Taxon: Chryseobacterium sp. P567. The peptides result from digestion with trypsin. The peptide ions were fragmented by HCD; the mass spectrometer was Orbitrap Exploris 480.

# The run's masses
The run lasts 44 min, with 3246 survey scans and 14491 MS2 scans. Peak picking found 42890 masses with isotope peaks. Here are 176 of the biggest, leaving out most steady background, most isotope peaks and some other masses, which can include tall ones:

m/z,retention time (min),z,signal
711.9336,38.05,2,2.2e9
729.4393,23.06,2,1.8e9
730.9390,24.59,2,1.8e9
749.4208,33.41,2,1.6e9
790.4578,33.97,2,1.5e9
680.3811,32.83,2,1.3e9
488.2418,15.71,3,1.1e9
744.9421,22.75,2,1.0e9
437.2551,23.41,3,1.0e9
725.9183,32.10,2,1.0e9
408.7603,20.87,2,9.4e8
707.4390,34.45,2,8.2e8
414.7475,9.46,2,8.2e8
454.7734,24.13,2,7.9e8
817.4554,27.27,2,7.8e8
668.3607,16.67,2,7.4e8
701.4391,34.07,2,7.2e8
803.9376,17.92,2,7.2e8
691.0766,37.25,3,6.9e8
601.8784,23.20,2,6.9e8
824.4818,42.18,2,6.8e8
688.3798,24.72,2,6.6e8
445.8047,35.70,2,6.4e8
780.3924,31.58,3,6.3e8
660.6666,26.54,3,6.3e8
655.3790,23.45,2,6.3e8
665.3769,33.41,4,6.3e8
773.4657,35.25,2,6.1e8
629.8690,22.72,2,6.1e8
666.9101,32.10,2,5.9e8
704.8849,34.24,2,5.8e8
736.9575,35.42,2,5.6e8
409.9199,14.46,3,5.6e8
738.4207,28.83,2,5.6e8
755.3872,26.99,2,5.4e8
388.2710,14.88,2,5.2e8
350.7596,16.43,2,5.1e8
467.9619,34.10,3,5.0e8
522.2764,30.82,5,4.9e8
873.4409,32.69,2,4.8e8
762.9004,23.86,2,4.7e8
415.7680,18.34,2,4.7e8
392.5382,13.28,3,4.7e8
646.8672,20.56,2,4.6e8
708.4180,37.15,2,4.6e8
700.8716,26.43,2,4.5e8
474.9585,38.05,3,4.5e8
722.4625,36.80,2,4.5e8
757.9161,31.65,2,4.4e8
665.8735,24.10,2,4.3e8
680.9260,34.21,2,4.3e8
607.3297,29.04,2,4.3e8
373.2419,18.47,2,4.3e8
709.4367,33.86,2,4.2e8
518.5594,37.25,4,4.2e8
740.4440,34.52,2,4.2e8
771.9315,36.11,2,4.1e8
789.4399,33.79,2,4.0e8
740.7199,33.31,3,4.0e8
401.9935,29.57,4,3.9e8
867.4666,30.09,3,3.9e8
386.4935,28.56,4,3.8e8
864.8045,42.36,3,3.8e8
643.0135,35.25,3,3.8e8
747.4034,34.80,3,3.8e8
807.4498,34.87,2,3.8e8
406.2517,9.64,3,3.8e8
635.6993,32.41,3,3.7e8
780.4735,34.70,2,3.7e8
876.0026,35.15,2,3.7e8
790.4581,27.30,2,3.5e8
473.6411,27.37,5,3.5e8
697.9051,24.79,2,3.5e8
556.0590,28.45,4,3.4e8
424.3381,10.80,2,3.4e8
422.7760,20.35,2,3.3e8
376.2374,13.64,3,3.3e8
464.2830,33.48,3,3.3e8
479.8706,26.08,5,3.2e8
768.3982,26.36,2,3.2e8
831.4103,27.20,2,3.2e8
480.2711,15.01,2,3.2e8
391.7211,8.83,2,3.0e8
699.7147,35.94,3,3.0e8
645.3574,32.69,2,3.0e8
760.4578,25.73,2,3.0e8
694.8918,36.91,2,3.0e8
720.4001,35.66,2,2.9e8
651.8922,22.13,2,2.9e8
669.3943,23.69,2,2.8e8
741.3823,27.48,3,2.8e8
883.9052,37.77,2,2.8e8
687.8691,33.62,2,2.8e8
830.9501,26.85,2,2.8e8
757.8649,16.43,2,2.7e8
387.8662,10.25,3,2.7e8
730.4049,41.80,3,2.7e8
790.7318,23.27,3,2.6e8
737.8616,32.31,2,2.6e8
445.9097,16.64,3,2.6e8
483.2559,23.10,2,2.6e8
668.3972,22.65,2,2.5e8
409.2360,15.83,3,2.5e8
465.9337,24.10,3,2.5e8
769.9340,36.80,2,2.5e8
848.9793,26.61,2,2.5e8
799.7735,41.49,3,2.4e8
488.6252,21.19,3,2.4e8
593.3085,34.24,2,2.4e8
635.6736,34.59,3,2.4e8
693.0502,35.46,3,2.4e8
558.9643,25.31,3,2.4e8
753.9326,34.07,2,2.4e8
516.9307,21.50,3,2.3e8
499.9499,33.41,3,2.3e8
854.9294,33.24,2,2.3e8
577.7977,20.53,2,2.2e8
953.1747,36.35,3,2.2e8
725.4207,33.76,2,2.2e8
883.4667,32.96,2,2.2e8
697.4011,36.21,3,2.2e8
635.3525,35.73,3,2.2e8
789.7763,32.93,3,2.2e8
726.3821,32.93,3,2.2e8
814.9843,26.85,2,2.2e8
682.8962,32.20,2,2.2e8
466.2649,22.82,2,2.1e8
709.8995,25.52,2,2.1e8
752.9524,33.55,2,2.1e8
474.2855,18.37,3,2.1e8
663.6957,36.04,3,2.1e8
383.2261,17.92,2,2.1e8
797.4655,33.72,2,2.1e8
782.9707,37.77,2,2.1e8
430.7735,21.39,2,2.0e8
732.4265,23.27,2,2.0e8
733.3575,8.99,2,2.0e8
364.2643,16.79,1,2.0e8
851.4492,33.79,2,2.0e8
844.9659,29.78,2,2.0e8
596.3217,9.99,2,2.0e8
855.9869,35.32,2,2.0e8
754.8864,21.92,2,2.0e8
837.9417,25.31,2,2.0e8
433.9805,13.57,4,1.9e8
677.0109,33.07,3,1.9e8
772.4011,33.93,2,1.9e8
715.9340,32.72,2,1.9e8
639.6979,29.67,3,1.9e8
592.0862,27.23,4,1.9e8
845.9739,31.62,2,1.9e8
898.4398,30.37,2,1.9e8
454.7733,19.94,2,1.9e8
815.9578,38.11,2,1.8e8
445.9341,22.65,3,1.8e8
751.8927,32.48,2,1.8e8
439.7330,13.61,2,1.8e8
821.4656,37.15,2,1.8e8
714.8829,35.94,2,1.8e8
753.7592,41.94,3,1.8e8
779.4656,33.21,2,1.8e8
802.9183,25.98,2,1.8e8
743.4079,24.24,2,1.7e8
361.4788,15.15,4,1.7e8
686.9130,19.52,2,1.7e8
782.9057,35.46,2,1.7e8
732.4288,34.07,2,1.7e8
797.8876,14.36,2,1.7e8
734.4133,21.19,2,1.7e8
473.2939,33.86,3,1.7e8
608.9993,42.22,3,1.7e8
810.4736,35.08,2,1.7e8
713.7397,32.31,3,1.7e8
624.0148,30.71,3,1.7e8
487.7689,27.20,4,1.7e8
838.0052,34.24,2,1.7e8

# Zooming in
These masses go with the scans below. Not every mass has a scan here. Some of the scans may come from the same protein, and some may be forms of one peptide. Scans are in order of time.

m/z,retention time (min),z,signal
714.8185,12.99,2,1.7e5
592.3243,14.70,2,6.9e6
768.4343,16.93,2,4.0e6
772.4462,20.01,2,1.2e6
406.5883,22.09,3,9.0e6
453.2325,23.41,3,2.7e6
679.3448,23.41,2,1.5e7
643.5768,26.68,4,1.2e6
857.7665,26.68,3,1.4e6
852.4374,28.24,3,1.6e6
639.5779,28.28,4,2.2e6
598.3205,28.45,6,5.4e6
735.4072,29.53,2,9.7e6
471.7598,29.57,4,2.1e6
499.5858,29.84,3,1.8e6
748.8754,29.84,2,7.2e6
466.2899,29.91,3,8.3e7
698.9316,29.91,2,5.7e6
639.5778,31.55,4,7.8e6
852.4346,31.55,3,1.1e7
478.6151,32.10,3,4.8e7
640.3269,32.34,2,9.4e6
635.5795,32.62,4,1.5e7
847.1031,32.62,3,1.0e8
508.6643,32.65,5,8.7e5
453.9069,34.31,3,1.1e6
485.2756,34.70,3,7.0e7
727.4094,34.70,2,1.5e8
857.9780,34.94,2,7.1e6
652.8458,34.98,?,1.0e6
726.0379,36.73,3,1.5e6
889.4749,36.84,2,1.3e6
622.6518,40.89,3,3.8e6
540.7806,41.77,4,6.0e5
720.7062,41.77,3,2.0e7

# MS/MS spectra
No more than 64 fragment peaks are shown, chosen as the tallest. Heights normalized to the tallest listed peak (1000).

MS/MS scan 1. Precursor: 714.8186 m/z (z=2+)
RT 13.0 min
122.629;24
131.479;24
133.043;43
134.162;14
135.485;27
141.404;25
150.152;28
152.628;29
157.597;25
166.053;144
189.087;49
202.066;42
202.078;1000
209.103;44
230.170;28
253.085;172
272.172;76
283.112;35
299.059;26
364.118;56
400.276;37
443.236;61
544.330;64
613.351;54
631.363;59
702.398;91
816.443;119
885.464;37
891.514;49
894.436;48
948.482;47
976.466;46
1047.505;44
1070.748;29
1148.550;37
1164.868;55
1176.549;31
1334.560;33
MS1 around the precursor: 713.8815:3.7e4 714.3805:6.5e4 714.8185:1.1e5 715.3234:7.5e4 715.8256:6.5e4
Peptide matches:
#1 (+229.16)-AVGSSANC(+57.02)AESM(+15.99) | 99%
Source protein: Glutamine synthetase type III (EU348_18090, A0A411DRI2, Chryseobacterium indologenes)
Fragment ions: 133.043 Imm-C(cam), 166.053 y1, 189.087 y2-CH4SO, 230.170 cleaved tag, 253.085 y2, 364.118 y3-H2O, 400.276 b2, 544.330 b4, 613.351 b5-H2O, 631.363 b5, 702.398 b6, 816.443 b7, 948.482 a8, 976.466 b8, 1047.505 b9, 1148.550 a10, 1176.549 b10

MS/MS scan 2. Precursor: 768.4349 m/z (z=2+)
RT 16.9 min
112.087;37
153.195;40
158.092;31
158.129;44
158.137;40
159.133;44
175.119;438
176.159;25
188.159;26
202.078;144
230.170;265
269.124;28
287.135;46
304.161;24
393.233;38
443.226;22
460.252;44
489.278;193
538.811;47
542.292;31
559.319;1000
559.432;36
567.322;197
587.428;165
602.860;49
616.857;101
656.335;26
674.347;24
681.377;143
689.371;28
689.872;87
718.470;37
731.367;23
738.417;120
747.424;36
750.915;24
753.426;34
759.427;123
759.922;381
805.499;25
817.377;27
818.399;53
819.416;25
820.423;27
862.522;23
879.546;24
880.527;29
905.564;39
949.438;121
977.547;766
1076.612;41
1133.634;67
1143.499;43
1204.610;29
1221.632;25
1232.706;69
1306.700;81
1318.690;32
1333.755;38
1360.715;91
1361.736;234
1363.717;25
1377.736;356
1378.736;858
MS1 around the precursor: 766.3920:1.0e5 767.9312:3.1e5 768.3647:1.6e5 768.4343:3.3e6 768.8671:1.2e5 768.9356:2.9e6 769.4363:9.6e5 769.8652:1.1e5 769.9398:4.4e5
Peptide matches:
#1 (+229.16)-K(+229.16)MSGDVGVER | 99%
Source protein: Large ribosomal subunit protein bL19 (rplS, A0A1Z3VXZ7, Chryseobacterium indologenes)
Fragment ions: 112.087 Imm-R-NH3, 158.092 y1-NH3, 175.119 y1, 230.170 cleaved tag, 287.135 y2-NH3, 304.161 y2, 443.226 y4-NH3, 460.252 y4, 489.278 b5 2+, 538.811 b6 2+, 542.292 y5-NH3, 559.319 y5, 559.432 a1, 567.322 b7 2+, 587.428 b1, 616.857 b8 2+, 656.335 y6-H2O, 674.347 y6, 681.377 b9 2+, 718.470 b2, 731.367 y7, 759.427 p-H2O 2+, 759.922 p-NH3 2+, 805.499 b3, 818.399 y8, 862.522 b4, 949.438 y9, 977.547 b5, 1076.612 b6, 1133.634 b7, 1232.706 b8, 1333.755 a9, 1361.736 b9

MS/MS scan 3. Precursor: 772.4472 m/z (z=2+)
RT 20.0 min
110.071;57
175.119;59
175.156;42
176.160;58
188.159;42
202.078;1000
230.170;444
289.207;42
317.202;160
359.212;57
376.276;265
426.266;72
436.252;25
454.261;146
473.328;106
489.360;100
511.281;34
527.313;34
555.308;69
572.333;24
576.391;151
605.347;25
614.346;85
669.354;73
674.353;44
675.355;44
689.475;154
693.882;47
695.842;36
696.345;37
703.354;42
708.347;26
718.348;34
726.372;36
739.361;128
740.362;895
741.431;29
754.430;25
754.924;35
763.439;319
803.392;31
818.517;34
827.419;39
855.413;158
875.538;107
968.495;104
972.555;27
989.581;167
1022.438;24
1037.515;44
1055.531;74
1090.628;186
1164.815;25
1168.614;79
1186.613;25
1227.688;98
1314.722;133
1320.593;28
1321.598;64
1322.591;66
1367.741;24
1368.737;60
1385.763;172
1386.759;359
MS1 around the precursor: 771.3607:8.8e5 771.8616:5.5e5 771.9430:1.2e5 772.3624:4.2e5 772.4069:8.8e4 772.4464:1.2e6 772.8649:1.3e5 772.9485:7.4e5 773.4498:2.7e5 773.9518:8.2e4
Peptide matches:
#1 (+229.16)-SHTNGELSLK(+229.16) | 99%
Source protein: Aspartate--tRNA ligase (aspS, A0AAD0YWH6, Chryseobacterium indologenes)
Fragment ions: 110.071 Imm-H, 230.170 cleaved tag, 289.207 a1, 317.202 b1, 376.276 y1, 426.266 a2, 436.252 b2-H2O, 454.261 b2, 489.360 y2, 527.313 a3, 555.308 b3, 576.391 y3, 605.347 y9-H2O 2+, 614.346 y9 2+, 669.354 b4, 689.475 y4, 726.372 b5, 763.439 p-H2O 2+, 818.517 y5, 827.419 a6, 855.413 b6, 875.538 y6, 968.495 b7, 972.555 y7-NH3, 989.581 y7, 1037.515 b8-H2O, 1055.531 b8, 1090.628 y8, 1168.614 b9, 1227.688 y9

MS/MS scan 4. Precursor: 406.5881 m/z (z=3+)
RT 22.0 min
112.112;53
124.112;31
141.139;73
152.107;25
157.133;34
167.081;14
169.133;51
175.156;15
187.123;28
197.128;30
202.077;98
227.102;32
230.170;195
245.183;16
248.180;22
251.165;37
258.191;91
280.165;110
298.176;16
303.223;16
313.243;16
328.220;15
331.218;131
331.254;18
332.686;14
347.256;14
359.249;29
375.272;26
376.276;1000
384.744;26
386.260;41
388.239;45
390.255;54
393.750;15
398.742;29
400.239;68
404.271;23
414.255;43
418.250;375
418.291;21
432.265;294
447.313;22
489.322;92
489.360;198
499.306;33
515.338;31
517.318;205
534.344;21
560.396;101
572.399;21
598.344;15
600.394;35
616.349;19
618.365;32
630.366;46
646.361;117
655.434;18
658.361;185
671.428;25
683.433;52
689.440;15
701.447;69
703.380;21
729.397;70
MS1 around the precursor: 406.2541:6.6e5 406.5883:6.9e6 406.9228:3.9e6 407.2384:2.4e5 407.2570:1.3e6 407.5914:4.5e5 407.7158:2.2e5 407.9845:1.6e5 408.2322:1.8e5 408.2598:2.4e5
Peptide matches:
#1 (+229.16)-TTPEALK(+229.16) | 95%
Source protein: Glutamine synthetase type III (EU348_18090, A0A411DRI2, Chryseobacterium indologenes)
Fragment ions: 227.102 int PE, 230.170 cleaved tag, 245.183 y2 2+, 303.223 a1, 331.218 b1, 359.249 y1-NH3, 376.276 y1, 384.744 y5-H2O 2+, 393.750 y5 2+, 404.271 a2, 414.255 b2-H2O, 432.265 b2, 489.360 y2, 560.396 y3, 630.366 a4, 658.361 b4, 671.428 y4-H2O, 689.440 y4, 729.397 b5

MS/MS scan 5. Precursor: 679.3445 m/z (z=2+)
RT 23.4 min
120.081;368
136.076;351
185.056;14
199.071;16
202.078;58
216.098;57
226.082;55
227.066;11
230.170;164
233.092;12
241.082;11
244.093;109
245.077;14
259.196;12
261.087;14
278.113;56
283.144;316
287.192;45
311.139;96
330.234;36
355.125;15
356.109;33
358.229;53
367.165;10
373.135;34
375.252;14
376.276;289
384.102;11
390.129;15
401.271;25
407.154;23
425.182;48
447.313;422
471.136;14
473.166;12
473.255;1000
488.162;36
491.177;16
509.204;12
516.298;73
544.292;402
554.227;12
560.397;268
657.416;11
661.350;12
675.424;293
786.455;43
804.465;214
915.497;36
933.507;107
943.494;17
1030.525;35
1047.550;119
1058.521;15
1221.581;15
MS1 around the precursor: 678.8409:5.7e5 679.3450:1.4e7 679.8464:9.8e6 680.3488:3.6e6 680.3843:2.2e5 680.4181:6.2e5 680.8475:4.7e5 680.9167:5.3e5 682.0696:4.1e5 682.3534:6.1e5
Peptide matches:
#1 FYNEEDLAK(+229.16) | 99%
Source protein: Aspartate--tRNA ligase (aspS, A0AAD0YWH6, Chryseobacterium indologenes)
Fragment ions: 120.081 Imm-F, 136.076 Imm-Y, 216.098 int NE-CO, 226.082 int NE-H2O, 227.066 int ED-H2O, 230.170 cleaved tag, 244.093 int NE, 245.077 int ED, 278.113 int YN, 283.144 a2, 311.139 b2, 355.125 int NEE-H2O, 373.135 int NEE, 376.276 y1, 407.154 int YNE, 425.182 b3, 447.313 y2, 488.162 int NEED, 554.227 b4, 560.397 y3, 657.416 y4-H2O, 675.424 y4, 786.455 y5-H2O, 804.465 y5, 915.497 y6-H2O, 933.507 y6, 1030.525 y7-NH3, 1047.550 y7

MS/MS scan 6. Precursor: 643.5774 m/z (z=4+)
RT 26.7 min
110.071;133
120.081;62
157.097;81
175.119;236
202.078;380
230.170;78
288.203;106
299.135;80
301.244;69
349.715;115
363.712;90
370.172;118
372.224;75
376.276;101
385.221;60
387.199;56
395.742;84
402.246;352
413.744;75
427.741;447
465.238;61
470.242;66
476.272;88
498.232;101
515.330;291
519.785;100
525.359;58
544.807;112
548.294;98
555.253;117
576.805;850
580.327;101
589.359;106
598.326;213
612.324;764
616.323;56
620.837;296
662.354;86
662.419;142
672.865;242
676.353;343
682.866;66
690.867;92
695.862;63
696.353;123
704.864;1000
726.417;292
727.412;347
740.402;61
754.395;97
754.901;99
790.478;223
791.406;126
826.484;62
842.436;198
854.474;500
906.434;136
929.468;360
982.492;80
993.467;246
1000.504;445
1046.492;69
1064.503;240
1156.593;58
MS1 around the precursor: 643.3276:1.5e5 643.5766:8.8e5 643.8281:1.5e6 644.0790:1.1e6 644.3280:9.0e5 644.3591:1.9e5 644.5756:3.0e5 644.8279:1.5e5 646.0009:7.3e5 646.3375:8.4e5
Peptide matches:
#1 (+229.16)-VM(+15.99)IHQPSGGAQGVASDM(+15.99)EINLR | 99%
Source protein: ATP-dependent Clp protease proteolytic subunit (clpP, A0A0N0ZYY9, Chryseobacterium indologenes)
Fragment ions: 110.071 Imm-H, 157.097 int GV, 175.119 y1, 230.170 cleaved tag, 288.203 y2, 299.135 int PSGG, 301.244 a1, 363.712 b4 2+, 370.172 int QPSG, 385.221 y3-NH3, 387.199 y6-H2O 2+, 402.246 y3, 427.741 b5 2+, 476.272 b2, 498.232 int PSGGAQ, 515.330 y4, 519.785 b7 2+, 525.359 b3-CH4SO, 548.294 b8 2+, 576.805 b9 2+, 589.359 b3, 612.324 b10 2+, 662.419 b4-CH4SO, 676.353 b11 2+, 695.862 b12-H2O 2+, 696.353 b12-NH3 2+, 704.864 b12 2+, 726.417 b4, 727.412 y6-CH4SO, 754.395 b13 2+, 754.901 b13 2+ M+1, 790.478 b5-CH4SO, 791.406 y6, 826.484 a5, 842.436 y7-CH4SO, 854.474 b5, 906.434 y7, 929.468 y8-CH4SO, 993.467 y8, 1000.504 y9-CH4SO, 1046.492 y9-H2O, 1064.503 y9, 1156.593 y11-CH4SO

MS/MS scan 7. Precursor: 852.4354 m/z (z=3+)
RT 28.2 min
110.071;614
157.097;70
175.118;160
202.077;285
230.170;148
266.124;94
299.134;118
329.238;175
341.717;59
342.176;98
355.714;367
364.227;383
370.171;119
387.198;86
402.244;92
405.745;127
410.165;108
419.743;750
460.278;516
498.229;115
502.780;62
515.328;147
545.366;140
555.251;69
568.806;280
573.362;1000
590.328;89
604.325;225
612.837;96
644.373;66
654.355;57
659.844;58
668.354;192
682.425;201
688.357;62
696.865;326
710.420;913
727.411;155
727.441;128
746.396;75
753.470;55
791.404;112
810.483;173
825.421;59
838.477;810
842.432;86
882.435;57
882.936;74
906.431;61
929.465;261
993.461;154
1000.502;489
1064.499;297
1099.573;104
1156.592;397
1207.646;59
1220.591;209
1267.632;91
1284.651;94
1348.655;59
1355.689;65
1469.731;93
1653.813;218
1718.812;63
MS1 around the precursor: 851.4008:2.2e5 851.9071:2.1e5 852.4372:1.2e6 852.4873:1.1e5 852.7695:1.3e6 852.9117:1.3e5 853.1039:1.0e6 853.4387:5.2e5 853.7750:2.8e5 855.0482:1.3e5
Compared with scan 6, the neutral mass is about 16.00 Da lighter. The peaks in common include that scan's y1, y3, y4, y6, y7, y8 and y9. Shifted by that mass, divided by the ion's charge: that scan's b2 to 460.278, b3 to 573.362, b4 to 710.420, b4 2+ to 355.714, b5 to 838.477.
Peptide matches:
#1 (+229.16)-VMIHQPSGGAQGVASDM(+15.99)EINLR | 99%
Source protein: ATP-dependent Clp protease proteolytic subunit (clpP, A0A0N0ZYY9, Chryseobacterium indologenes)
Fragment ions: 110.071 Imm-H, 157.097 int GV, 175.118 y1, 230.170 cleaved tag, 266.124 int HQ, 299.134 int PSGG, 329.238 b1, 355.714 b4 2+, 370.171 int QPSG, 387.198 y6-H2O 2+, 402.244 y3, 419.743 b5 2+, 460.278 b2, 498.229 int PSGGAQ, 502.780 b7-H2O 2+, 515.328 y4, 545.366 a3, 568.806 b9 2+, 573.362 b3, 604.325 b10 2+, 644.373 y5, 659.844 b11-NH3 2+, 668.354 b11 2+, 682.425 a4, 688.357 b12-NH3 2+, 696.865 b12 2+, 710.420 b4, 727.411 y6-CH4SO, 746.396 b13 2+, 791.404 y6, 810.483 a5, 838.477 b5, 842.432 y7-CH4SO, 906.431 y7, 929.465 y8-CH4SO, 993.461 y8, 1000.502 y9-CH4SO, 1064.499 y9, 1099.573 y10-CH4SO, 1156.592 y11-CH4SO, 1207.646 b10, 1220.591 y11, 1284.651 y12-CH4SO, 1348.655 y12, 1355.689 y13-CH4SO, 1469.731 y15-CH4SO, 1653.813 y17-CH4SO

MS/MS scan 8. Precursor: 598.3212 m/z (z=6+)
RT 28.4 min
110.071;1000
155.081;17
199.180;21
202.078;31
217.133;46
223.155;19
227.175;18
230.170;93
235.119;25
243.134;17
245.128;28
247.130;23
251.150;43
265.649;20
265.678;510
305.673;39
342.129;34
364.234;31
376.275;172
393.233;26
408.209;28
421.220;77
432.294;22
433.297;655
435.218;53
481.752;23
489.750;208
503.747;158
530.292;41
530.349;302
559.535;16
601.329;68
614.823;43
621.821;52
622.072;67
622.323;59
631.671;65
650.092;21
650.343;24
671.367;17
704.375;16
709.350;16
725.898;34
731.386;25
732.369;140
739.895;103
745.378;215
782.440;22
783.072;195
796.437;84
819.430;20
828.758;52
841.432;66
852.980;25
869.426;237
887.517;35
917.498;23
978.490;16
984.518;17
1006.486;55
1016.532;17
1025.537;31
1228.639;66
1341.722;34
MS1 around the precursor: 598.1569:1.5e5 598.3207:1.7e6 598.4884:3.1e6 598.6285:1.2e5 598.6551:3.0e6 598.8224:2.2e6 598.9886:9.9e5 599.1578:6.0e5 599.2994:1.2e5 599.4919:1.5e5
Peptide matches:
#1 (+229.16)-YHAMHHPFTSPK(+229.16)PEDIHLLETDPGK(+229.16) | 50%
#2 (+229.16)-YHAMHHPFTSPK(+229.16)PEDIHLIETDPGK(+229.16) | 50%
Source protein: Aspartate--tRNA ligase (aspS, A0AAD0YWH6, Chryseobacterium indologenes)
Fragment ions for the first candidate: 110.071 Imm-H, 155.081 int PG, 199.180 int LL-CO, 217.133 int PF-CO, 223.155 int IH-CO, 227.175 int LL, 230.170 cleaved tag, 235.119 int HP, 243.134 int LE, 245.128 int PF, 251.150 int IH, 265.649 b2 2+, 265.678 y3 2+, 342.129 int PED, 364.234 int IHL, 376.275 y1, 393.233 b1, 433.297 y2, 435.218 b5 2+, 503.747 b6 2+, 530.292 b2, 530.349 y3, 601.329 b3, 631.671 b12 3+, 704.375 a4, 732.369 b4, 745.378 b15 3+, 783.072 b16 3+, 796.437 int PK(+229.16)PED, 828.758 b17 3+, 841.432 a5, 869.426 b5, 887.517 int PFTSPK(+229.16), 978.490 a6, 1006.486 b6

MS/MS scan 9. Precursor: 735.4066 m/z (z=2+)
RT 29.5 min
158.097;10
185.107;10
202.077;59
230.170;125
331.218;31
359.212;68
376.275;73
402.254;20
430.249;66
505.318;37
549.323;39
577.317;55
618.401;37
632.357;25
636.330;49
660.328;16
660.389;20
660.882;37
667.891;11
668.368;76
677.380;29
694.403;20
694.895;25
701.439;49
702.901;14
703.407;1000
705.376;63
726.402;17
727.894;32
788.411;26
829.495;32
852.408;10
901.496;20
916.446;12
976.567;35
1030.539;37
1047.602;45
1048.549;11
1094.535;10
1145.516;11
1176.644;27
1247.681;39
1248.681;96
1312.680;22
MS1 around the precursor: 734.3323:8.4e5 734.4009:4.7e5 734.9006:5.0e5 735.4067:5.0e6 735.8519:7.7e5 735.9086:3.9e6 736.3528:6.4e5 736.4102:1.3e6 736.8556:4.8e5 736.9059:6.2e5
Peptide matches:
#1 (+229.16)-EAFQM(+15.99)LEK(+229.16) | 99%
Source protein: Isopenicillin N synthase family oxygenase (EU348_13825, A0A411DPB5, Chryseobacterium indologenes)
Fragment ions: 230.170 cleaved tag, 331.218 a1, 359.212 b1, 376.275 y1, 402.254 a2, 430.249 b2, 505.318 y2, 549.323 a3, 577.317 b3, 618.401 y3, 677.380 a4, 701.439 y4-CH4SO, 703.407 p-CH4SO 2+, 705.376 b4, 726.402 p-H2O 2+, 788.411 b5-CH4SO, 829.495 y5-CH4SO, 852.408 b5, 901.496 b6-CH4SO, 976.567 y6-CH4SO, 1030.539 b7-CH4SO, 1047.602 y7-CH4SO, 1094.535 b7

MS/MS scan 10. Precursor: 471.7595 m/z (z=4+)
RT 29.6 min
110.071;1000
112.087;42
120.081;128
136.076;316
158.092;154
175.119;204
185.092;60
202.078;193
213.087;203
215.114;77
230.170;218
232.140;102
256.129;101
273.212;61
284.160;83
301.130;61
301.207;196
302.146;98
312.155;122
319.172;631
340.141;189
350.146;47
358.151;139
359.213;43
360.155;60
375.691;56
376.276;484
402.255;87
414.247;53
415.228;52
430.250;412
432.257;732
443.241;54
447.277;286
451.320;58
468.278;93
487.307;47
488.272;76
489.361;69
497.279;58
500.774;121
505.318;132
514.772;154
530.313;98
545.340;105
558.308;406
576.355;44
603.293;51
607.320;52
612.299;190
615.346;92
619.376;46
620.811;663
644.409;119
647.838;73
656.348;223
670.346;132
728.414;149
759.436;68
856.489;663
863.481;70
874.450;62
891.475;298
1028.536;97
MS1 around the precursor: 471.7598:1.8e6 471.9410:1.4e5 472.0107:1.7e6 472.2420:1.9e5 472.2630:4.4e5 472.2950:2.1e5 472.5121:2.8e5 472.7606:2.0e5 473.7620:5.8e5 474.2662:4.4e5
Peptide matches:
#1 (+229.16)-AEQLGYHPDVILSGR | 99%
Source protein: Nucleotide sugar dehydrogenase (EU348_05100, A0A411DJQ3, Chryseobacterium indologenes)
Fragment ions: 110.071 Imm-H, 112.087 Imm-R-NH3, 136.076 Imm-Y, 158.092 y1-NH3, 175.119 y1, 185.092 int PD-CO, 213.087 int PD, 215.114 y2-NH3, 230.170 cleaved tag, 232.140 y2, 273.212 a1, 301.130 int YH, 301.207 b1, 302.146 y3-NH3, 312.155 int PDV, 319.172 y3, 350.146 int HPD, 358.151 int GYH, 402.255 a2, 414.247 y4-H2O, 415.228 y4-NH3, 430.250 b2, 432.257 y4, 488.272 y9-H2O 2+, 497.279 y9 2+, 514.772 b7 2+, 530.313 a3, 545.340 y5, 558.308 b3, 607.320 y11 2+, 612.299 b9-NH3 2+, 620.811 b9 2+, 644.409 y6, 670.346 b10 2+, 728.414 b5, 759.436 y7, 856.489 y8, 863.481 a6, 874.450 b6-NH3, 891.475 b6, 1028.536 b7

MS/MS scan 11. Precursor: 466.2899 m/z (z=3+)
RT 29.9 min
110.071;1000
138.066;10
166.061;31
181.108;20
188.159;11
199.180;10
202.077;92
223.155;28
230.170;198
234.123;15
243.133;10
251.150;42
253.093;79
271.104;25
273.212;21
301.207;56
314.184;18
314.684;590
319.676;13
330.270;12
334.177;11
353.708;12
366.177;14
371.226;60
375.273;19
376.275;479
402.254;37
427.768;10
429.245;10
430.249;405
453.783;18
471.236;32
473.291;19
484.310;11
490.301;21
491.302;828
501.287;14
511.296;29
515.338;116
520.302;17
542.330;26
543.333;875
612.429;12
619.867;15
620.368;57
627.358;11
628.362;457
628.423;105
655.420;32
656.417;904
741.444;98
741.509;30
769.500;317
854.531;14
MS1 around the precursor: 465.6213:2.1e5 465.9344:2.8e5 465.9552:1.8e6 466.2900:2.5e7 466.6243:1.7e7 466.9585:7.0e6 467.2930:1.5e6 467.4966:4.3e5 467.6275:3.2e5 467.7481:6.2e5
Peptide matches:
#1 (+229.16)-AELLLHDK(+229.16) | 99%
Source protein: Alpha-glucan family phosphorylase (glgP, A0A411DPW3, Chryseobacterium indologenes)
Fragment ions: 110.071 Imm-H, 223.155 int LH-CO, 230.170 cleaved tag, 243.133 int EL, 251.150 int LH, 253.093 int HD, 273.212 a1, 301.207 b1, 314.684 y3 2+, 366.177 int LHD, 371.226 y4 2+, 376.275 y1, 402.254 a2, 427.768 y5 2+, 430.249 b2, 453.783 b6 2+, 473.291 y2-H2O, 484.310 y6 2+, 491.302 y2, 511.296 b7 2+, 515.338 a3, 543.333 b3, 628.362 y3, 628.423 a4, 656.417 b4, 741.444 y4, 741.509 a5, 769.500 b5, 854.531 y5

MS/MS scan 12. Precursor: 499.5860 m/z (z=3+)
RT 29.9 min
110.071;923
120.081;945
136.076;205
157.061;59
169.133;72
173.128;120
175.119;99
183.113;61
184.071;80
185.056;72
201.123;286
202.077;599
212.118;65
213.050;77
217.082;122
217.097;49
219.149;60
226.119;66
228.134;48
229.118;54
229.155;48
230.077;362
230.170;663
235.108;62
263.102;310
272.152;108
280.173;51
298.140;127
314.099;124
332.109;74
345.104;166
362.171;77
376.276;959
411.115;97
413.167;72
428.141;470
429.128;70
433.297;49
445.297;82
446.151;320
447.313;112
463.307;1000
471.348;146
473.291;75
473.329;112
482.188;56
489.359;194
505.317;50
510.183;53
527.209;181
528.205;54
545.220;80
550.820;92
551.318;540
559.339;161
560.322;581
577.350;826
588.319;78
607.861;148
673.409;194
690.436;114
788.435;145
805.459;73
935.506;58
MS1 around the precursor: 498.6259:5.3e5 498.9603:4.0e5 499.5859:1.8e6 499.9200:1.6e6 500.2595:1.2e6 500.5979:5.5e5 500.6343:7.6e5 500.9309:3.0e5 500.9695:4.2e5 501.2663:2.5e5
Peptide matches:
#1 NDDTVFDLNSK(+229.16) | 99%
Source protein: TonB-dependent receptor (EU348_07005, A0A411DKP0, Chryseobacterium indologenes)
Fragment ions: 120.081 Imm-F, 173.128 int TV-CO, 183.113 int TV-H2O, 201.123 int TV, 213.050 b2-NH3, 217.082 int DT, 228.134 int LN, 229.118 int DL, 230.077 b2, 230.170 cleaved tag, 235.108 int FD-CO, 263.102 int FD, 280.173 y3-H2O 2+, 314.099 int DDT-H2O, 332.109 int DDT, 345.104 b3, 362.171 int VFD, 376.276 y1, 428.141 b4-H2O, 429.128 b4-NH3, 445.297 y2-H2O, 446.151 b4, 463.307 y2, 527.209 b5-H2O, 545.220 b5, 559.339 y3-H2O, 560.322 y3-NH3, 577.350 y3, 673.409 y4-NH3, 690.436 y4, 788.435 y5-NH3, 805.459 y5, 935.506 y6-NH3

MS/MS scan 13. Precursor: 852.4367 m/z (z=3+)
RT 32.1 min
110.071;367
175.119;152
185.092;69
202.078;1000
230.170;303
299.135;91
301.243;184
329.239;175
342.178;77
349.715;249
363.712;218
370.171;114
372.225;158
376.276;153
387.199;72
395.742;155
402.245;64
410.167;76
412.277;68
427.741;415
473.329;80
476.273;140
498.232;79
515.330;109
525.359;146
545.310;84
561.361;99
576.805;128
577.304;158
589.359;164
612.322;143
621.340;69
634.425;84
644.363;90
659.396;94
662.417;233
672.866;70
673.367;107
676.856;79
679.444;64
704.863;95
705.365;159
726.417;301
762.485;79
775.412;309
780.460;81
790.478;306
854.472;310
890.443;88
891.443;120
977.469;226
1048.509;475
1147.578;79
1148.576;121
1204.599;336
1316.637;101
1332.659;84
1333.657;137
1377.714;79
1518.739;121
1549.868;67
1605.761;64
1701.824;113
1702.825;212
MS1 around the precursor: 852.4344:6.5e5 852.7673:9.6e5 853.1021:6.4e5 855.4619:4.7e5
The same precursor as scan 7, but 4 min later. A modification may sit on another residue here, which would move the fragments between the two sites. The peaks in common include that scan's b1, y1, y3 and y4.
Peptide matches:
#1 (+229.16)-VM(+15.99)IHQPSGGAQGVASDMEINLR | 99%
Source protein: ATP-dependent Clp protease proteolytic subunit (clpP, A0A0N0ZYY9, Chryseobacterium indologenes)
Fragment ions: 110.071 Imm-H, 175.119 y1, 185.092 int PS, 230.170 cleaved tag, 299.135 int PSGG, 301.243 a1, 329.239 b1, 363.712 b4 2+, 370.171 int QPSG, 402.245 y3, 412.277 b2-CH4SO, 427.741 b5 2+, 476.273 b2, 498.232 int PSGGAQ, 515.330 y4, 525.359 b3-CH4SO, 561.361 a3, 576.805 b9 2+, 577.304 b9 2+ M+1, 589.359 b3, 612.322 b10 2+, 662.417 b4-CH4SO, 704.863 b12 2+, 705.365 b12 2+ M+1, 726.417 b4, 775.412 y6, 790.478 b5-CH4SO, 854.472 b5, 890.443 y7, 977.469 y8, 1048.509 y9, 1147.578 y10, 1204.599 y11, 1332.659 y12, 1701.824 y17, 1702.825 y17 M+1

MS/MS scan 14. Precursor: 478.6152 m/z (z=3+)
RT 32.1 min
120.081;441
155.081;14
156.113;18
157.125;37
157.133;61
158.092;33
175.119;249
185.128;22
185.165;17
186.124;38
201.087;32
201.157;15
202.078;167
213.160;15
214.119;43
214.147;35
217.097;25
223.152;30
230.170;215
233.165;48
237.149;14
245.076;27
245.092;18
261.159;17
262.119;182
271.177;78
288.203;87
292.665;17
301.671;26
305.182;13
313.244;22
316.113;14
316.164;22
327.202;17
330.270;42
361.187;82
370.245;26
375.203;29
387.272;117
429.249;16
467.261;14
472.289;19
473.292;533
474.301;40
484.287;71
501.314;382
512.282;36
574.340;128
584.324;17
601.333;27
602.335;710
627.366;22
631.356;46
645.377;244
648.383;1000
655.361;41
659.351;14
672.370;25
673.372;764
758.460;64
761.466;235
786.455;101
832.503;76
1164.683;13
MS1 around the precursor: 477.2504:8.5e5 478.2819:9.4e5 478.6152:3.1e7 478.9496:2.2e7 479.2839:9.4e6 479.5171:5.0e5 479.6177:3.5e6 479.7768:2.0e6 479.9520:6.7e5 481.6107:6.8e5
Peptide matches:
#1 K(+229.16)DEAIFNVLR | 98%
Source protein: Glutamine synthetase type III (EU348_18090, A0A411DRI2, Chryseobacterium indologenes)
Fragment ions: 120.081 Imm-F, 157.133 int AI-CO, 158.092 y1-NH3, 175.119 y1, 185.128 int AI, 185.165 int VL-CO, 186.124 int NV-CO, 201.087 int EA, 213.160 int VL, 214.119 int NV, 230.170 cleaved tag, 233.165 int IF-CO, 237.149 b2 2+, 245.076 int DE, 261.159 int IF, 262.119 int FN, 271.177 y2-NH3, 288.203 y2, 292.665 b3-H2O 2+, 301.671 b3 2+, 316.113 int DEA, 327.202 int NVL, 330.270 a1, 361.187 int FNV, 370.245 y3-NH3, 375.203 int IFN, 387.272 y3, 467.261 b6 2+, 473.292 b2, 484.287 y4-NH3, 501.314 y4, 574.340 a3, 584.324 b3-H2O, 602.335 b3, 631.356 y5-NH3, 645.377 a4, 648.383 y5, 655.361 b4-H2O, 673.372 b4, 758.460 a5, 761.466 y6, 786.455 b5, 832.503 y7

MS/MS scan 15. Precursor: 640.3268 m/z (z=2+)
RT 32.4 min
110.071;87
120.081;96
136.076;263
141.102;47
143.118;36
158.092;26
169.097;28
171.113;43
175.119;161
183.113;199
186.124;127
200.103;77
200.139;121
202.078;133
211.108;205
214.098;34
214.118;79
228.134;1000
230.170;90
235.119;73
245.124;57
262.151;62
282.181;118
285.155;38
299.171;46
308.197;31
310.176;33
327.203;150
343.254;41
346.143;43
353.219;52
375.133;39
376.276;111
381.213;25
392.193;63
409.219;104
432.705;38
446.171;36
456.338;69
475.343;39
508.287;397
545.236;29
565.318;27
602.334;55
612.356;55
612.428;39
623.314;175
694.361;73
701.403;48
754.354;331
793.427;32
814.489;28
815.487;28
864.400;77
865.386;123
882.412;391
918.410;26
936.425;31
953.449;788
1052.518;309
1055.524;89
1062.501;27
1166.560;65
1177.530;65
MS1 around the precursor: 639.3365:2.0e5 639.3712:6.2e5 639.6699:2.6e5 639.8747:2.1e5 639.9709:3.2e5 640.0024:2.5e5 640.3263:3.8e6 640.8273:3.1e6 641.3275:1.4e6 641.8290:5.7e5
Peptide matches:
#1 LNVAQMDVFSR | 99%
Source protein: ATP-dependent Clp protease proteolytic subunit (clpP, A0A0N0ZYY9, Chryseobacterium indologenes)
Fragment ions: 120.081 Imm-F, 143.118 int VA-CO, 158.092 y1-NH3, 171.113 int VA, 175.119 y1, 186.124 int NV-CO, 200.103 int AQ, 200.139 a2, 211.108 b2-NH3, 214.118 int NV, 228.134 b2, 245.124 y2-NH3, 262.151 y2, 285.155 int NVA, 299.171 int VAQ, 310.176 b3-NH3, 327.203 b3, 346.143 int MDV, 375.133 int QMD, 381.213 b4-NH3, 392.193 y3-NH3, 409.219 y3, 432.705 y7-H2O 2+, 446.171 int AQMD, 508.287 y4, 623.314 y5, 754.354 y6, 864.400 y7-H2O, 865.386 y7-NH3, 882.412 y7, 936.425 y8-NH3, 953.449 y8, 1052.518 y9, 1166.560 y10

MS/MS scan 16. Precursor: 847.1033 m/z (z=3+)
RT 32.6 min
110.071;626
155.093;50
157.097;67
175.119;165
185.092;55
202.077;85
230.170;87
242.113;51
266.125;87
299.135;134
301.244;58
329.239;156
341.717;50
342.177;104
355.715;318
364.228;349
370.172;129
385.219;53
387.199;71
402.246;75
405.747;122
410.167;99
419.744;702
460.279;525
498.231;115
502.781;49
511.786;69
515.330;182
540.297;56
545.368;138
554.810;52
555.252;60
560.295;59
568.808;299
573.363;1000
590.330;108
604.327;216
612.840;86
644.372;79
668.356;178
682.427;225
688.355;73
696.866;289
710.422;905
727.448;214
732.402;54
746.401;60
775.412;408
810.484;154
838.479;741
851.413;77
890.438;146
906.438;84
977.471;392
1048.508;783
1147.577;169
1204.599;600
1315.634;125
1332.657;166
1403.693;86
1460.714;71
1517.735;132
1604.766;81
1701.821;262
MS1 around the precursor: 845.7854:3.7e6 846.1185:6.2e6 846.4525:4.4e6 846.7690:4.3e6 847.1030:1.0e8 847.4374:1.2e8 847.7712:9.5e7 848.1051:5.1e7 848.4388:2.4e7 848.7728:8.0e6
Against scan 7, this peptide measures about 16.00 Da lighter. Recurring here: scan 7's b10 2+, b11 2+, b12 2+, b13 2+, y1, y3, y4 and y5. Shifted by that mass: scan 7's y6 to 775.412, y7 to 890.438, y8 to 977.471, y9 to 1048.508, y11 to 1204.599.
Peptide matches:
#1 (+229.16)-VMIHQPSGGAQGVASDMEINLR | 99%
Source protein: ATP-dependent Clp protease proteolytic subunit (clpP, A0A0N0ZYY9, Chryseobacterium indologenes)
Fragment ions: 110.071 Imm-H, 157.097 int GV, 175.119 y1, 185.092 int PS, 230.170 cleaved tag, 242.113 int PSG, 266.125 int HQ, 299.135 int PSGG, 301.244 a1, 329.239 b1, 355.715 b4 2+, 370.172 int QPSG, 385.219 y3-NH3, 402.246 y3, 419.744 b5 2+, 460.279 b2, 498.231 int PSGGAQ, 502.781 b7-H2O 2+, 511.786 b7 2+, 515.330 y4, 540.297 b8 2+, 545.368 a3, 560.295 b9-NH3 2+, 568.808 b9 2+, 573.363 b3, 604.327 b10 2+, 644.372 y5, 668.356 b11 2+, 682.427 a4, 688.355 b12-NH3 2+, 696.866 b12 2+, 710.422 b4, 746.401 b13 2+, 775.412 y6, 810.484 a5, 838.479 b5, 851.413 y17 2+, 890.438 y7, 906.438 y18-H2O 2+, 977.471 y8, 1048.508 y9, 1147.577 y10, 1204.599 y11, 1315.634 y12-NH3, 1332.657 y12, 1403.693 y13, 1460.714 y14, 1517.735 y15, 1604.766 y16, 1701.821 y17

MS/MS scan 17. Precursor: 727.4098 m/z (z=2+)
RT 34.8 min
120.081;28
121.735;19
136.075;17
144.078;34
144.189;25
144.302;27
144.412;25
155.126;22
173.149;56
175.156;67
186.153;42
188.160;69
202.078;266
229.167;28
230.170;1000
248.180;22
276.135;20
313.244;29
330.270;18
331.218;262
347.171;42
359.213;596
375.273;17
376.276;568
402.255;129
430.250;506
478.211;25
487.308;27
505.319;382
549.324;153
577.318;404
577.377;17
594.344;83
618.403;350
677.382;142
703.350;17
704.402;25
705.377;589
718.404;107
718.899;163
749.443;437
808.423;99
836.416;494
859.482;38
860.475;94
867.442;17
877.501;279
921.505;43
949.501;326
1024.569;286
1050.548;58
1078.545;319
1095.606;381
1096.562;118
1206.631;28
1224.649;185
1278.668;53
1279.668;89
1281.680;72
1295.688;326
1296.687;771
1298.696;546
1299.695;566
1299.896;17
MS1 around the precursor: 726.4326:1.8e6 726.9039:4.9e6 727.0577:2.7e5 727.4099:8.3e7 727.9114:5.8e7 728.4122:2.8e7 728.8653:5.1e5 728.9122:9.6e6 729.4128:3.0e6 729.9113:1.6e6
Against scan 9, this peptide measures about 15.99 Da lighter. Shared peaks include scan 9's b1, b2, b3, b4, y1, y2 and y3. Moved by the same mass: that scan's b5 to 836.416, b7 to 1078.545.
Peptide matches:
#1 (+229.16)-EAFQMLEK(+229.16) | 99%
Source protein: Isopenicillin N synthase family oxygenase (EU348_13825, A0A411DPB5, Chryseobacterium indologenes)
Fragment ions: 120.081 Imm-F, 230.170 cleaved tag, 276.135 int FQ, 331.218 a1, 347.171 int AFQ, 359.213 b1, 376.276 y1, 402.255 a2, 430.250 b2, 478.211 int AFQM, 487.308 y2-H2O, 505.319 y2, 549.324 a3, 577.318 b3, 618.403 y3, 677.382 a4, 705.377 b4, 718.404 p-H2O 2+, 718.899 p-NH3 2+, 749.443 y4, 808.423 a5, 836.416 b5, 860.475 y5-NH3, 877.501 y5, 921.505 a6, 949.501 b6, 1024.569 y6, 1050.548 a7, 1078.545 b7, 1095.606 y7

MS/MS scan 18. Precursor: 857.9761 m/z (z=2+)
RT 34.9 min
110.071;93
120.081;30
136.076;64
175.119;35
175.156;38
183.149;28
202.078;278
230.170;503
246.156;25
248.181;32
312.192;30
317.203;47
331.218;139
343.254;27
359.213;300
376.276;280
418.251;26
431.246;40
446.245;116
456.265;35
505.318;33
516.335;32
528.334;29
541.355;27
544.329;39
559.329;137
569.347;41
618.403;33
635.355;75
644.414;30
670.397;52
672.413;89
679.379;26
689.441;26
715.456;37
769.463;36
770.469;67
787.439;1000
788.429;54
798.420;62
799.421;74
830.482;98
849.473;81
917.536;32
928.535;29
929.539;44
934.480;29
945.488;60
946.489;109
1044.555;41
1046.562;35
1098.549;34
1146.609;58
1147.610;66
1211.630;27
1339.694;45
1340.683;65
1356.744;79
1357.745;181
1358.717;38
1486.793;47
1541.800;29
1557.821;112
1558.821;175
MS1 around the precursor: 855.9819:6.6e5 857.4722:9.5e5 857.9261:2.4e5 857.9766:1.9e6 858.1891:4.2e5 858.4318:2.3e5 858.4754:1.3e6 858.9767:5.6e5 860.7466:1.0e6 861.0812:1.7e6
Peptide matches:
#1 (+229.16)-SNIQDFYLEK(+229.16) | 90%
Source protein: KTSC domain-containing protein (EG352_04690, A0A1Z3W1N1, Chryseobacterium indologenes)
Fragment ions: 120.081 Imm-F, 136.076 Imm-Y, 230.170 cleaved tag, 317.203 b1, 376.276 y1, 431.246 b2, 505.318 y2, 516.335 a3, 544.329 b3, 618.403 y3, 928.535 y5, 934.480 b6

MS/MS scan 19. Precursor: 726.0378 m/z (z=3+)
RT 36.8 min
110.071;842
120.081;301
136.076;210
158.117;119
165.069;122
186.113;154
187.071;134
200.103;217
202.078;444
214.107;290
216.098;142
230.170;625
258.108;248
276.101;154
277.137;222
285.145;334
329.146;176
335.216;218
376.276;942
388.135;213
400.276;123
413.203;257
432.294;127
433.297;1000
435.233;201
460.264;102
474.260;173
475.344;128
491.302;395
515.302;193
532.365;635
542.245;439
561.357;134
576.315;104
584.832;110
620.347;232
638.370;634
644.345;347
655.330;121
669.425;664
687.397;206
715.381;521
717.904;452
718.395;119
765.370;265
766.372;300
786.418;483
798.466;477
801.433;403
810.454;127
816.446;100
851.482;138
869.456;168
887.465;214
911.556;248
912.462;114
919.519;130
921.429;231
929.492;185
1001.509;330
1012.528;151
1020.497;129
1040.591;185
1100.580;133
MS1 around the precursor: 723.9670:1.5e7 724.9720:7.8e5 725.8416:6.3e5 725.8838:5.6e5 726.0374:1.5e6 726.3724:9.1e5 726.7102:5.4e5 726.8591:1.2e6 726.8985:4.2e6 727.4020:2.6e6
Peptide matches:
#1 (+229.16)-AVDEAATNVM(+15.99)QYFDK(+229.16) | 99%
Source protein: Glutamine synthetase type III (EU348_18090, A0A411DRI2, Chryseobacterium indologenes)
Fragment ions: 120.081 Imm-F, 136.076 Imm-Y, 230.170 cleaved tag, 376.276 y1, 400.276 b2, 491.302 y2, 515.302 b3, 638.370 y3, 644.345 b4, 715.381 b5, 786.418 b6, 801.433 y4, 869.456 b7-H2O, 887.465 b7, 912.462 y5-NH3, 929.492 y5, 1001.509 b8, 1012.528 y6-CH4SO, 1100.580 b9

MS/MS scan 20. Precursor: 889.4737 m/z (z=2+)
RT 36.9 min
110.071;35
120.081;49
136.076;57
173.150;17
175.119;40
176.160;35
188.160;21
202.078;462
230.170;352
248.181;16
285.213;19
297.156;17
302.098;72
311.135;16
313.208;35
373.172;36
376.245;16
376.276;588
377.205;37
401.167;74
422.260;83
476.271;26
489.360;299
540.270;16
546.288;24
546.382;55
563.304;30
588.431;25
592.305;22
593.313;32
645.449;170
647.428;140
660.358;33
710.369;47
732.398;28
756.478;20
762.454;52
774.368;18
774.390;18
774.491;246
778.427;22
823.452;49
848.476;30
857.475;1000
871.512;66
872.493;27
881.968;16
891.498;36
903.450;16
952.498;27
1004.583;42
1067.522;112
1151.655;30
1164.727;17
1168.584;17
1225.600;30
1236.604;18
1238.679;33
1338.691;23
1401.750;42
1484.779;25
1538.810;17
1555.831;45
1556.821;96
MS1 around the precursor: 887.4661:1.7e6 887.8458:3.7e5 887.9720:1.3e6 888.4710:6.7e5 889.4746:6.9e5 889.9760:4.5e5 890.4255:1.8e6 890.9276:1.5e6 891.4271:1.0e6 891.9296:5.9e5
Peptide matches:
#1 (+229.16)-M(+15.99)YSFLEDTGIK(+229.16) | 99%
Source protein: Alpha-glucan family phosphorylase (glgP, A0A411DPW3, Chryseobacterium indologenes)
Fragment ions: 120.081 Imm-F, 136.076 Imm-Y, 230.170 cleaved tag, 376.276 y1, 377.205 b1, 476.271 b2-CH4SO, 489.360 y2, 540.270 b2, 546.382 y3, 563.304 b3-CH4SO, 647.428 y4, 710.369 b4-CH4SO, 762.454 y5, 774.368 b4, 823.452 b5-CH4SO, 857.475 p-CH4SO 2+, 891.498 y6, 952.498 b6-CH4SO, 1004.583 y7, 1067.522 b7-CH4SO, 1151.655 y8, 1225.600 b9-CH4SO, 1238.679 y9, 1401.750 y10

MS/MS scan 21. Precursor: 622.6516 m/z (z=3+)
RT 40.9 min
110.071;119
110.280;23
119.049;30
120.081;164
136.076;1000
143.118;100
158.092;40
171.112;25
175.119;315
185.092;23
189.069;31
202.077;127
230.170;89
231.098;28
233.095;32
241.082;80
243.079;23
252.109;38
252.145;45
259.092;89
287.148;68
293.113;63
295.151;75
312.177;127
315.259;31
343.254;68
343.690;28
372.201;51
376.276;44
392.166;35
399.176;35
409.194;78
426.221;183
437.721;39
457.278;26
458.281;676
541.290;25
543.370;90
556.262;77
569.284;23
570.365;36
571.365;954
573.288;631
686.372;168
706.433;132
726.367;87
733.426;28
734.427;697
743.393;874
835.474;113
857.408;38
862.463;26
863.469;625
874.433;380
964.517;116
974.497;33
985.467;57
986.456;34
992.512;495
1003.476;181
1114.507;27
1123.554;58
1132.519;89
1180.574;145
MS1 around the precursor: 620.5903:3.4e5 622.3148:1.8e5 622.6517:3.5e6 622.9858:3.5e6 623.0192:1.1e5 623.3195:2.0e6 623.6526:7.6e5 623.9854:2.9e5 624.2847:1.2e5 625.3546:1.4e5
Peptide matches:
#1 (+229.16)-LDLYEEMGIFNHR | 99%
Source protein: Glutamine synthetase type III (EU348_18090, A0A411DRI2, Chryseobacterium indologenes)
Fragment ions: 110.071 Imm-H, 120.081 Imm-F, 136.076 Imm-Y, 143.118 int GI-CO, 158.092 y1-NH3, 171.112 int GI, 175.119 y1, 189.069 int MG, 230.170 cleaved tag, 231.098 int EE-CO, 241.082 int EE-H2O, 252.109 int NH, 259.092 int EE, 287.148 y4 2+, 293.113 int YE, 295.151 y2-NH3, 312.177 y2, 315.259 a1, 343.254 b1, 343.690 y5 2+, 372.201 y6 2+, 399.176 int FNH, 409.194 y3-NH3, 426.221 y3, 437.721 y7 2+, 458.281 b2, 543.370 a3, 556.262 y4-NH3, 571.365 b3, 573.288 y4, 686.372 y5, 706.433 a4, 726.367 y6-NH3, 734.427 b4, 743.393 y6, 835.474 a5, 857.408 y7-NH3, 863.469 b5, 874.433 y7, 964.517 a6, 974.497 b6-H2O, 985.467 y8-H2O, 986.456 y8-NH3, 992.512 b6, 1003.476 y8, 1114.507 y9-H2O, 1123.554 b7, 1132.519 y9, 1180.574 b8

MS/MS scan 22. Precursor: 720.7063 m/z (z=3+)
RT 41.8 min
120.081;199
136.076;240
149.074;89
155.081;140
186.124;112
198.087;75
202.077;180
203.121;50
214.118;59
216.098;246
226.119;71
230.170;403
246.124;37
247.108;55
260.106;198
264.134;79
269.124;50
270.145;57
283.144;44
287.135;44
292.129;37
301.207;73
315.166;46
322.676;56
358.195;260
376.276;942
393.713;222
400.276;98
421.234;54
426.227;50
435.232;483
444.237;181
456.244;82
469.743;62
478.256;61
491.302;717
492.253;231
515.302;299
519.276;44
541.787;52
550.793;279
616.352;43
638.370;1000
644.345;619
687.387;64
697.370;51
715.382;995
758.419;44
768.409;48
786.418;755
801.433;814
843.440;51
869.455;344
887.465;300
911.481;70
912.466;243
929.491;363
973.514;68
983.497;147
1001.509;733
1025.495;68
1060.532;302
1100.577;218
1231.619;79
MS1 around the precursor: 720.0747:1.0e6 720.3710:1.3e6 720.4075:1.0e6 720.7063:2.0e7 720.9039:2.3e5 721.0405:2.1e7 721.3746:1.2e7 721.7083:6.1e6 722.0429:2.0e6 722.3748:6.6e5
Against scan 19, this peptide measures about 15.99 Da lighter. The peaks in common include that scan's b7, b8, b9, y1, y2, y3, y4 and y5.
Peptide matches:
#1 (+229.16)-AVDEAATNVMQYFDK(+229.16) | 99%
Source protein: Glutamine synthetase type III (EU348_18090, A0A411DRI2, Chryseobacterium indologenes)
Fragment ions: 120.081 Imm-F, 136.076 Imm-Y, 186.124 int NV-CO, 198.087 int TN-H2O, 214.118 int NV, 216.098 int TN, 230.170 cleaved tag, 260.106 int MQ, 264.134 int QY-CO, 269.124 int ATN-H2O, 287.135 int ATN, 292.129 int QY, 301.207 b1, 315.166 int TNV, 376.276 y1, 400.276 b2, 456.244 y5-H2O 2+, 491.302 y2, 515.302 b3, 616.352 a4, 638.370 y3, 644.345 b4, 687.387 a5, 697.370 b5-H2O, 715.382 b5, 758.419 a6, 768.409 b6-H2O, 786.418 b6, 801.433 y4, 869.455 b7-H2O, 887.465 b7, 911.481 y5-H2O, 912.466 y5-NH3, 929.491 y5, 973.514 a8, 983.497 b8-H2O, 1001.509 b8, 1060.532 y6, 1100.577 b9, 1231.619 b10

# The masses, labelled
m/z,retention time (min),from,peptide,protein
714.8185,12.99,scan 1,(+229.16)-AVGSSANC(+57.02)AESM(+15.99),Glutamine synthetase type III (A0A411DRI2)
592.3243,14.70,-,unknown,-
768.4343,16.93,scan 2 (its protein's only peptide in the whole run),(+229.16)-K(+229.16)MSGDVGVER,rplS (rests on one peptide)
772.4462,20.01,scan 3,(+229.16)-SHTNGELSLK(+229.16),aspS
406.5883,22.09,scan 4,(+229.16)-TTPEALK(+229.16),Glutamine synthetase type III (A0A411DRI2)
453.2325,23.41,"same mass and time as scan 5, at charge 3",FYNEEDLAK(+229.16),aspS
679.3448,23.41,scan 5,FYNEEDLAK(+229.16),aspS
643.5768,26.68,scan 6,(+229.16)-VM(+15.99)IHQPSGGAQGVASDM(+15.99)EINLR,clpP
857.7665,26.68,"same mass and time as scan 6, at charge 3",(+229.16)-VM(+15.99)IHQPSGGAQGVASDM(+15.99)EINLR,clpP
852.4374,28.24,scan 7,(+229.16)-VMIHQPSGGAQGVASDM(+15.99)EINLR,clpP
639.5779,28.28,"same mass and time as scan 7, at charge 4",(+229.16)-VMIHQPSGGAQGVASDM(+15.99)EINLR,clpP
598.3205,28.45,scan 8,(+229.16)-YHAMHHPFTSPK(+229.16)PEDIHLLETDPGK(+229.16) (I or L uncertain),aspS
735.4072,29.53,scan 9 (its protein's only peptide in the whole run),(+229.16)-EAFQM(+15.99)LEK(+229.16),Isopenicillin N synthase family oxygenase (A0A411DPB5) (rests on one peptide)
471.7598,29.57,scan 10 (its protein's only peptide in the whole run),(+229.16)-AEQLGYHPDVILSGR,Nucleotide sugar dehydrogenase (A0A411DJQ3) (rests on one peptide)
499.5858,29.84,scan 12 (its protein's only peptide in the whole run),NDDTVFDLNSK(+229.16),TonB-dependent receptor (A0A411DKP0) (rests on one peptide)
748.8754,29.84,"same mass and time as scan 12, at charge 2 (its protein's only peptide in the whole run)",NDDTVFDLNSK(+229.16),TonB-dependent receptor (A0A411DKP0) (rests on one peptide)
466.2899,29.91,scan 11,(+229.16)-AELLLHDK(+229.16),glgP
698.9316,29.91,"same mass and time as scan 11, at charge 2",(+229.16)-AELLLHDK(+229.16),glgP
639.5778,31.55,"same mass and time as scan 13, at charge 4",(+229.16)-VM(+15.99)IHQPSGGAQGVASDMEINLR,clpP
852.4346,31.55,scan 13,(+229.16)-VM(+15.99)IHQPSGGAQGVASDMEINLR,clpP
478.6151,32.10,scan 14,K(+229.16)DEAIFNVLR,Glutamine synthetase type III (A0A411DRI2)
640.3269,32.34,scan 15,LNVAQMDVFSR,clpP
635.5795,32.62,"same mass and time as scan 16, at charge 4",(+229.16)-VMIHQPSGGAQGVASDMEINLR,clpP
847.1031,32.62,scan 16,(+229.16)-VMIHQPSGGAQGVASDMEINLR,clpP
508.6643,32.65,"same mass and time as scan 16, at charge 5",(+229.16)-VMIHQPSGGAQGVASDMEINLR,clpP
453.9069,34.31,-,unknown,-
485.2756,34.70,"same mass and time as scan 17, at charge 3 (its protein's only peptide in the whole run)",(+229.16)-EAFQMLEK(+229.16),Isopenicillin N synthase family oxygenase (A0A411DPB5) (rests on one peptide)
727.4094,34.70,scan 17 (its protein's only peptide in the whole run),(+229.16)-EAFQMLEK(+229.16),Isopenicillin N synthase family oxygenase (A0A411DPB5) (rests on one peptide)
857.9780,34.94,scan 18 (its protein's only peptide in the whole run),(+229.16)-SNIQDFYLEK(+229.16),KTSC domain-containing protein (A0A1Z3W1N1) (rests on one peptide)
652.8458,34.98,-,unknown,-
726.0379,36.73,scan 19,(+229.16)-AVDEAATNVM(+15.99)QYFDK(+229.16),Glutamine synthetase type III (A0A411DRI2)
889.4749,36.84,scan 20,(+229.16)-M(+15.99)YSFLEDTGIK(+229.16),glgP
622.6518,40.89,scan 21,(+229.16)-LDLYEEMGIFNHR,Glutamine synthetase type III (A0A411DRI2)
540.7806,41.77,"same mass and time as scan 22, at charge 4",(+229.16)-AVDEAATNVMQYFDK(+229.16),Glutamine synthetase type III (A0A411DRI2)
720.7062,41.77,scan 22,(+229.16)-AVDEAATNVMQYFDK(+229.16),Glutamine synthetase type III (A0A411DRI2)

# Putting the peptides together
- Scans 1, 4, 14, 19, 21 and 22: 5 peptides of Glutamine synthetase type III (EU348_18090, A0A411DRI2, Chryseobacterium indologenes). These scans cover residues 191-205, 477-488, 516-525, 559-565 and 573-585 of its 731 residues.
- Scans 3, 5 and 8: 3 peptides of Aspartate--tRNA ligase (aspS, A0AAD0YWH6, Chryseobacterium indologenes). These scans cover residues 4-13, 367-375 and 441-465 of its 584 residues.
- Scans 6, 7, 13, 15 and 16: 2 peptides of ATP-dependent Clp protease proteolytic subunit (clpP, A0A0N0ZYY9, Chryseobacterium indologenes). These scans cover residues 44-54 and 151-172 of its 228 residues.
- Scans 11 and 20: 2 peptides of Alpha-glucan family phosphorylase (glgP, A0A411DPW3, Chryseobacterium indologenes). These scans cover residues 88-98 and 361-368 of its 554 residues.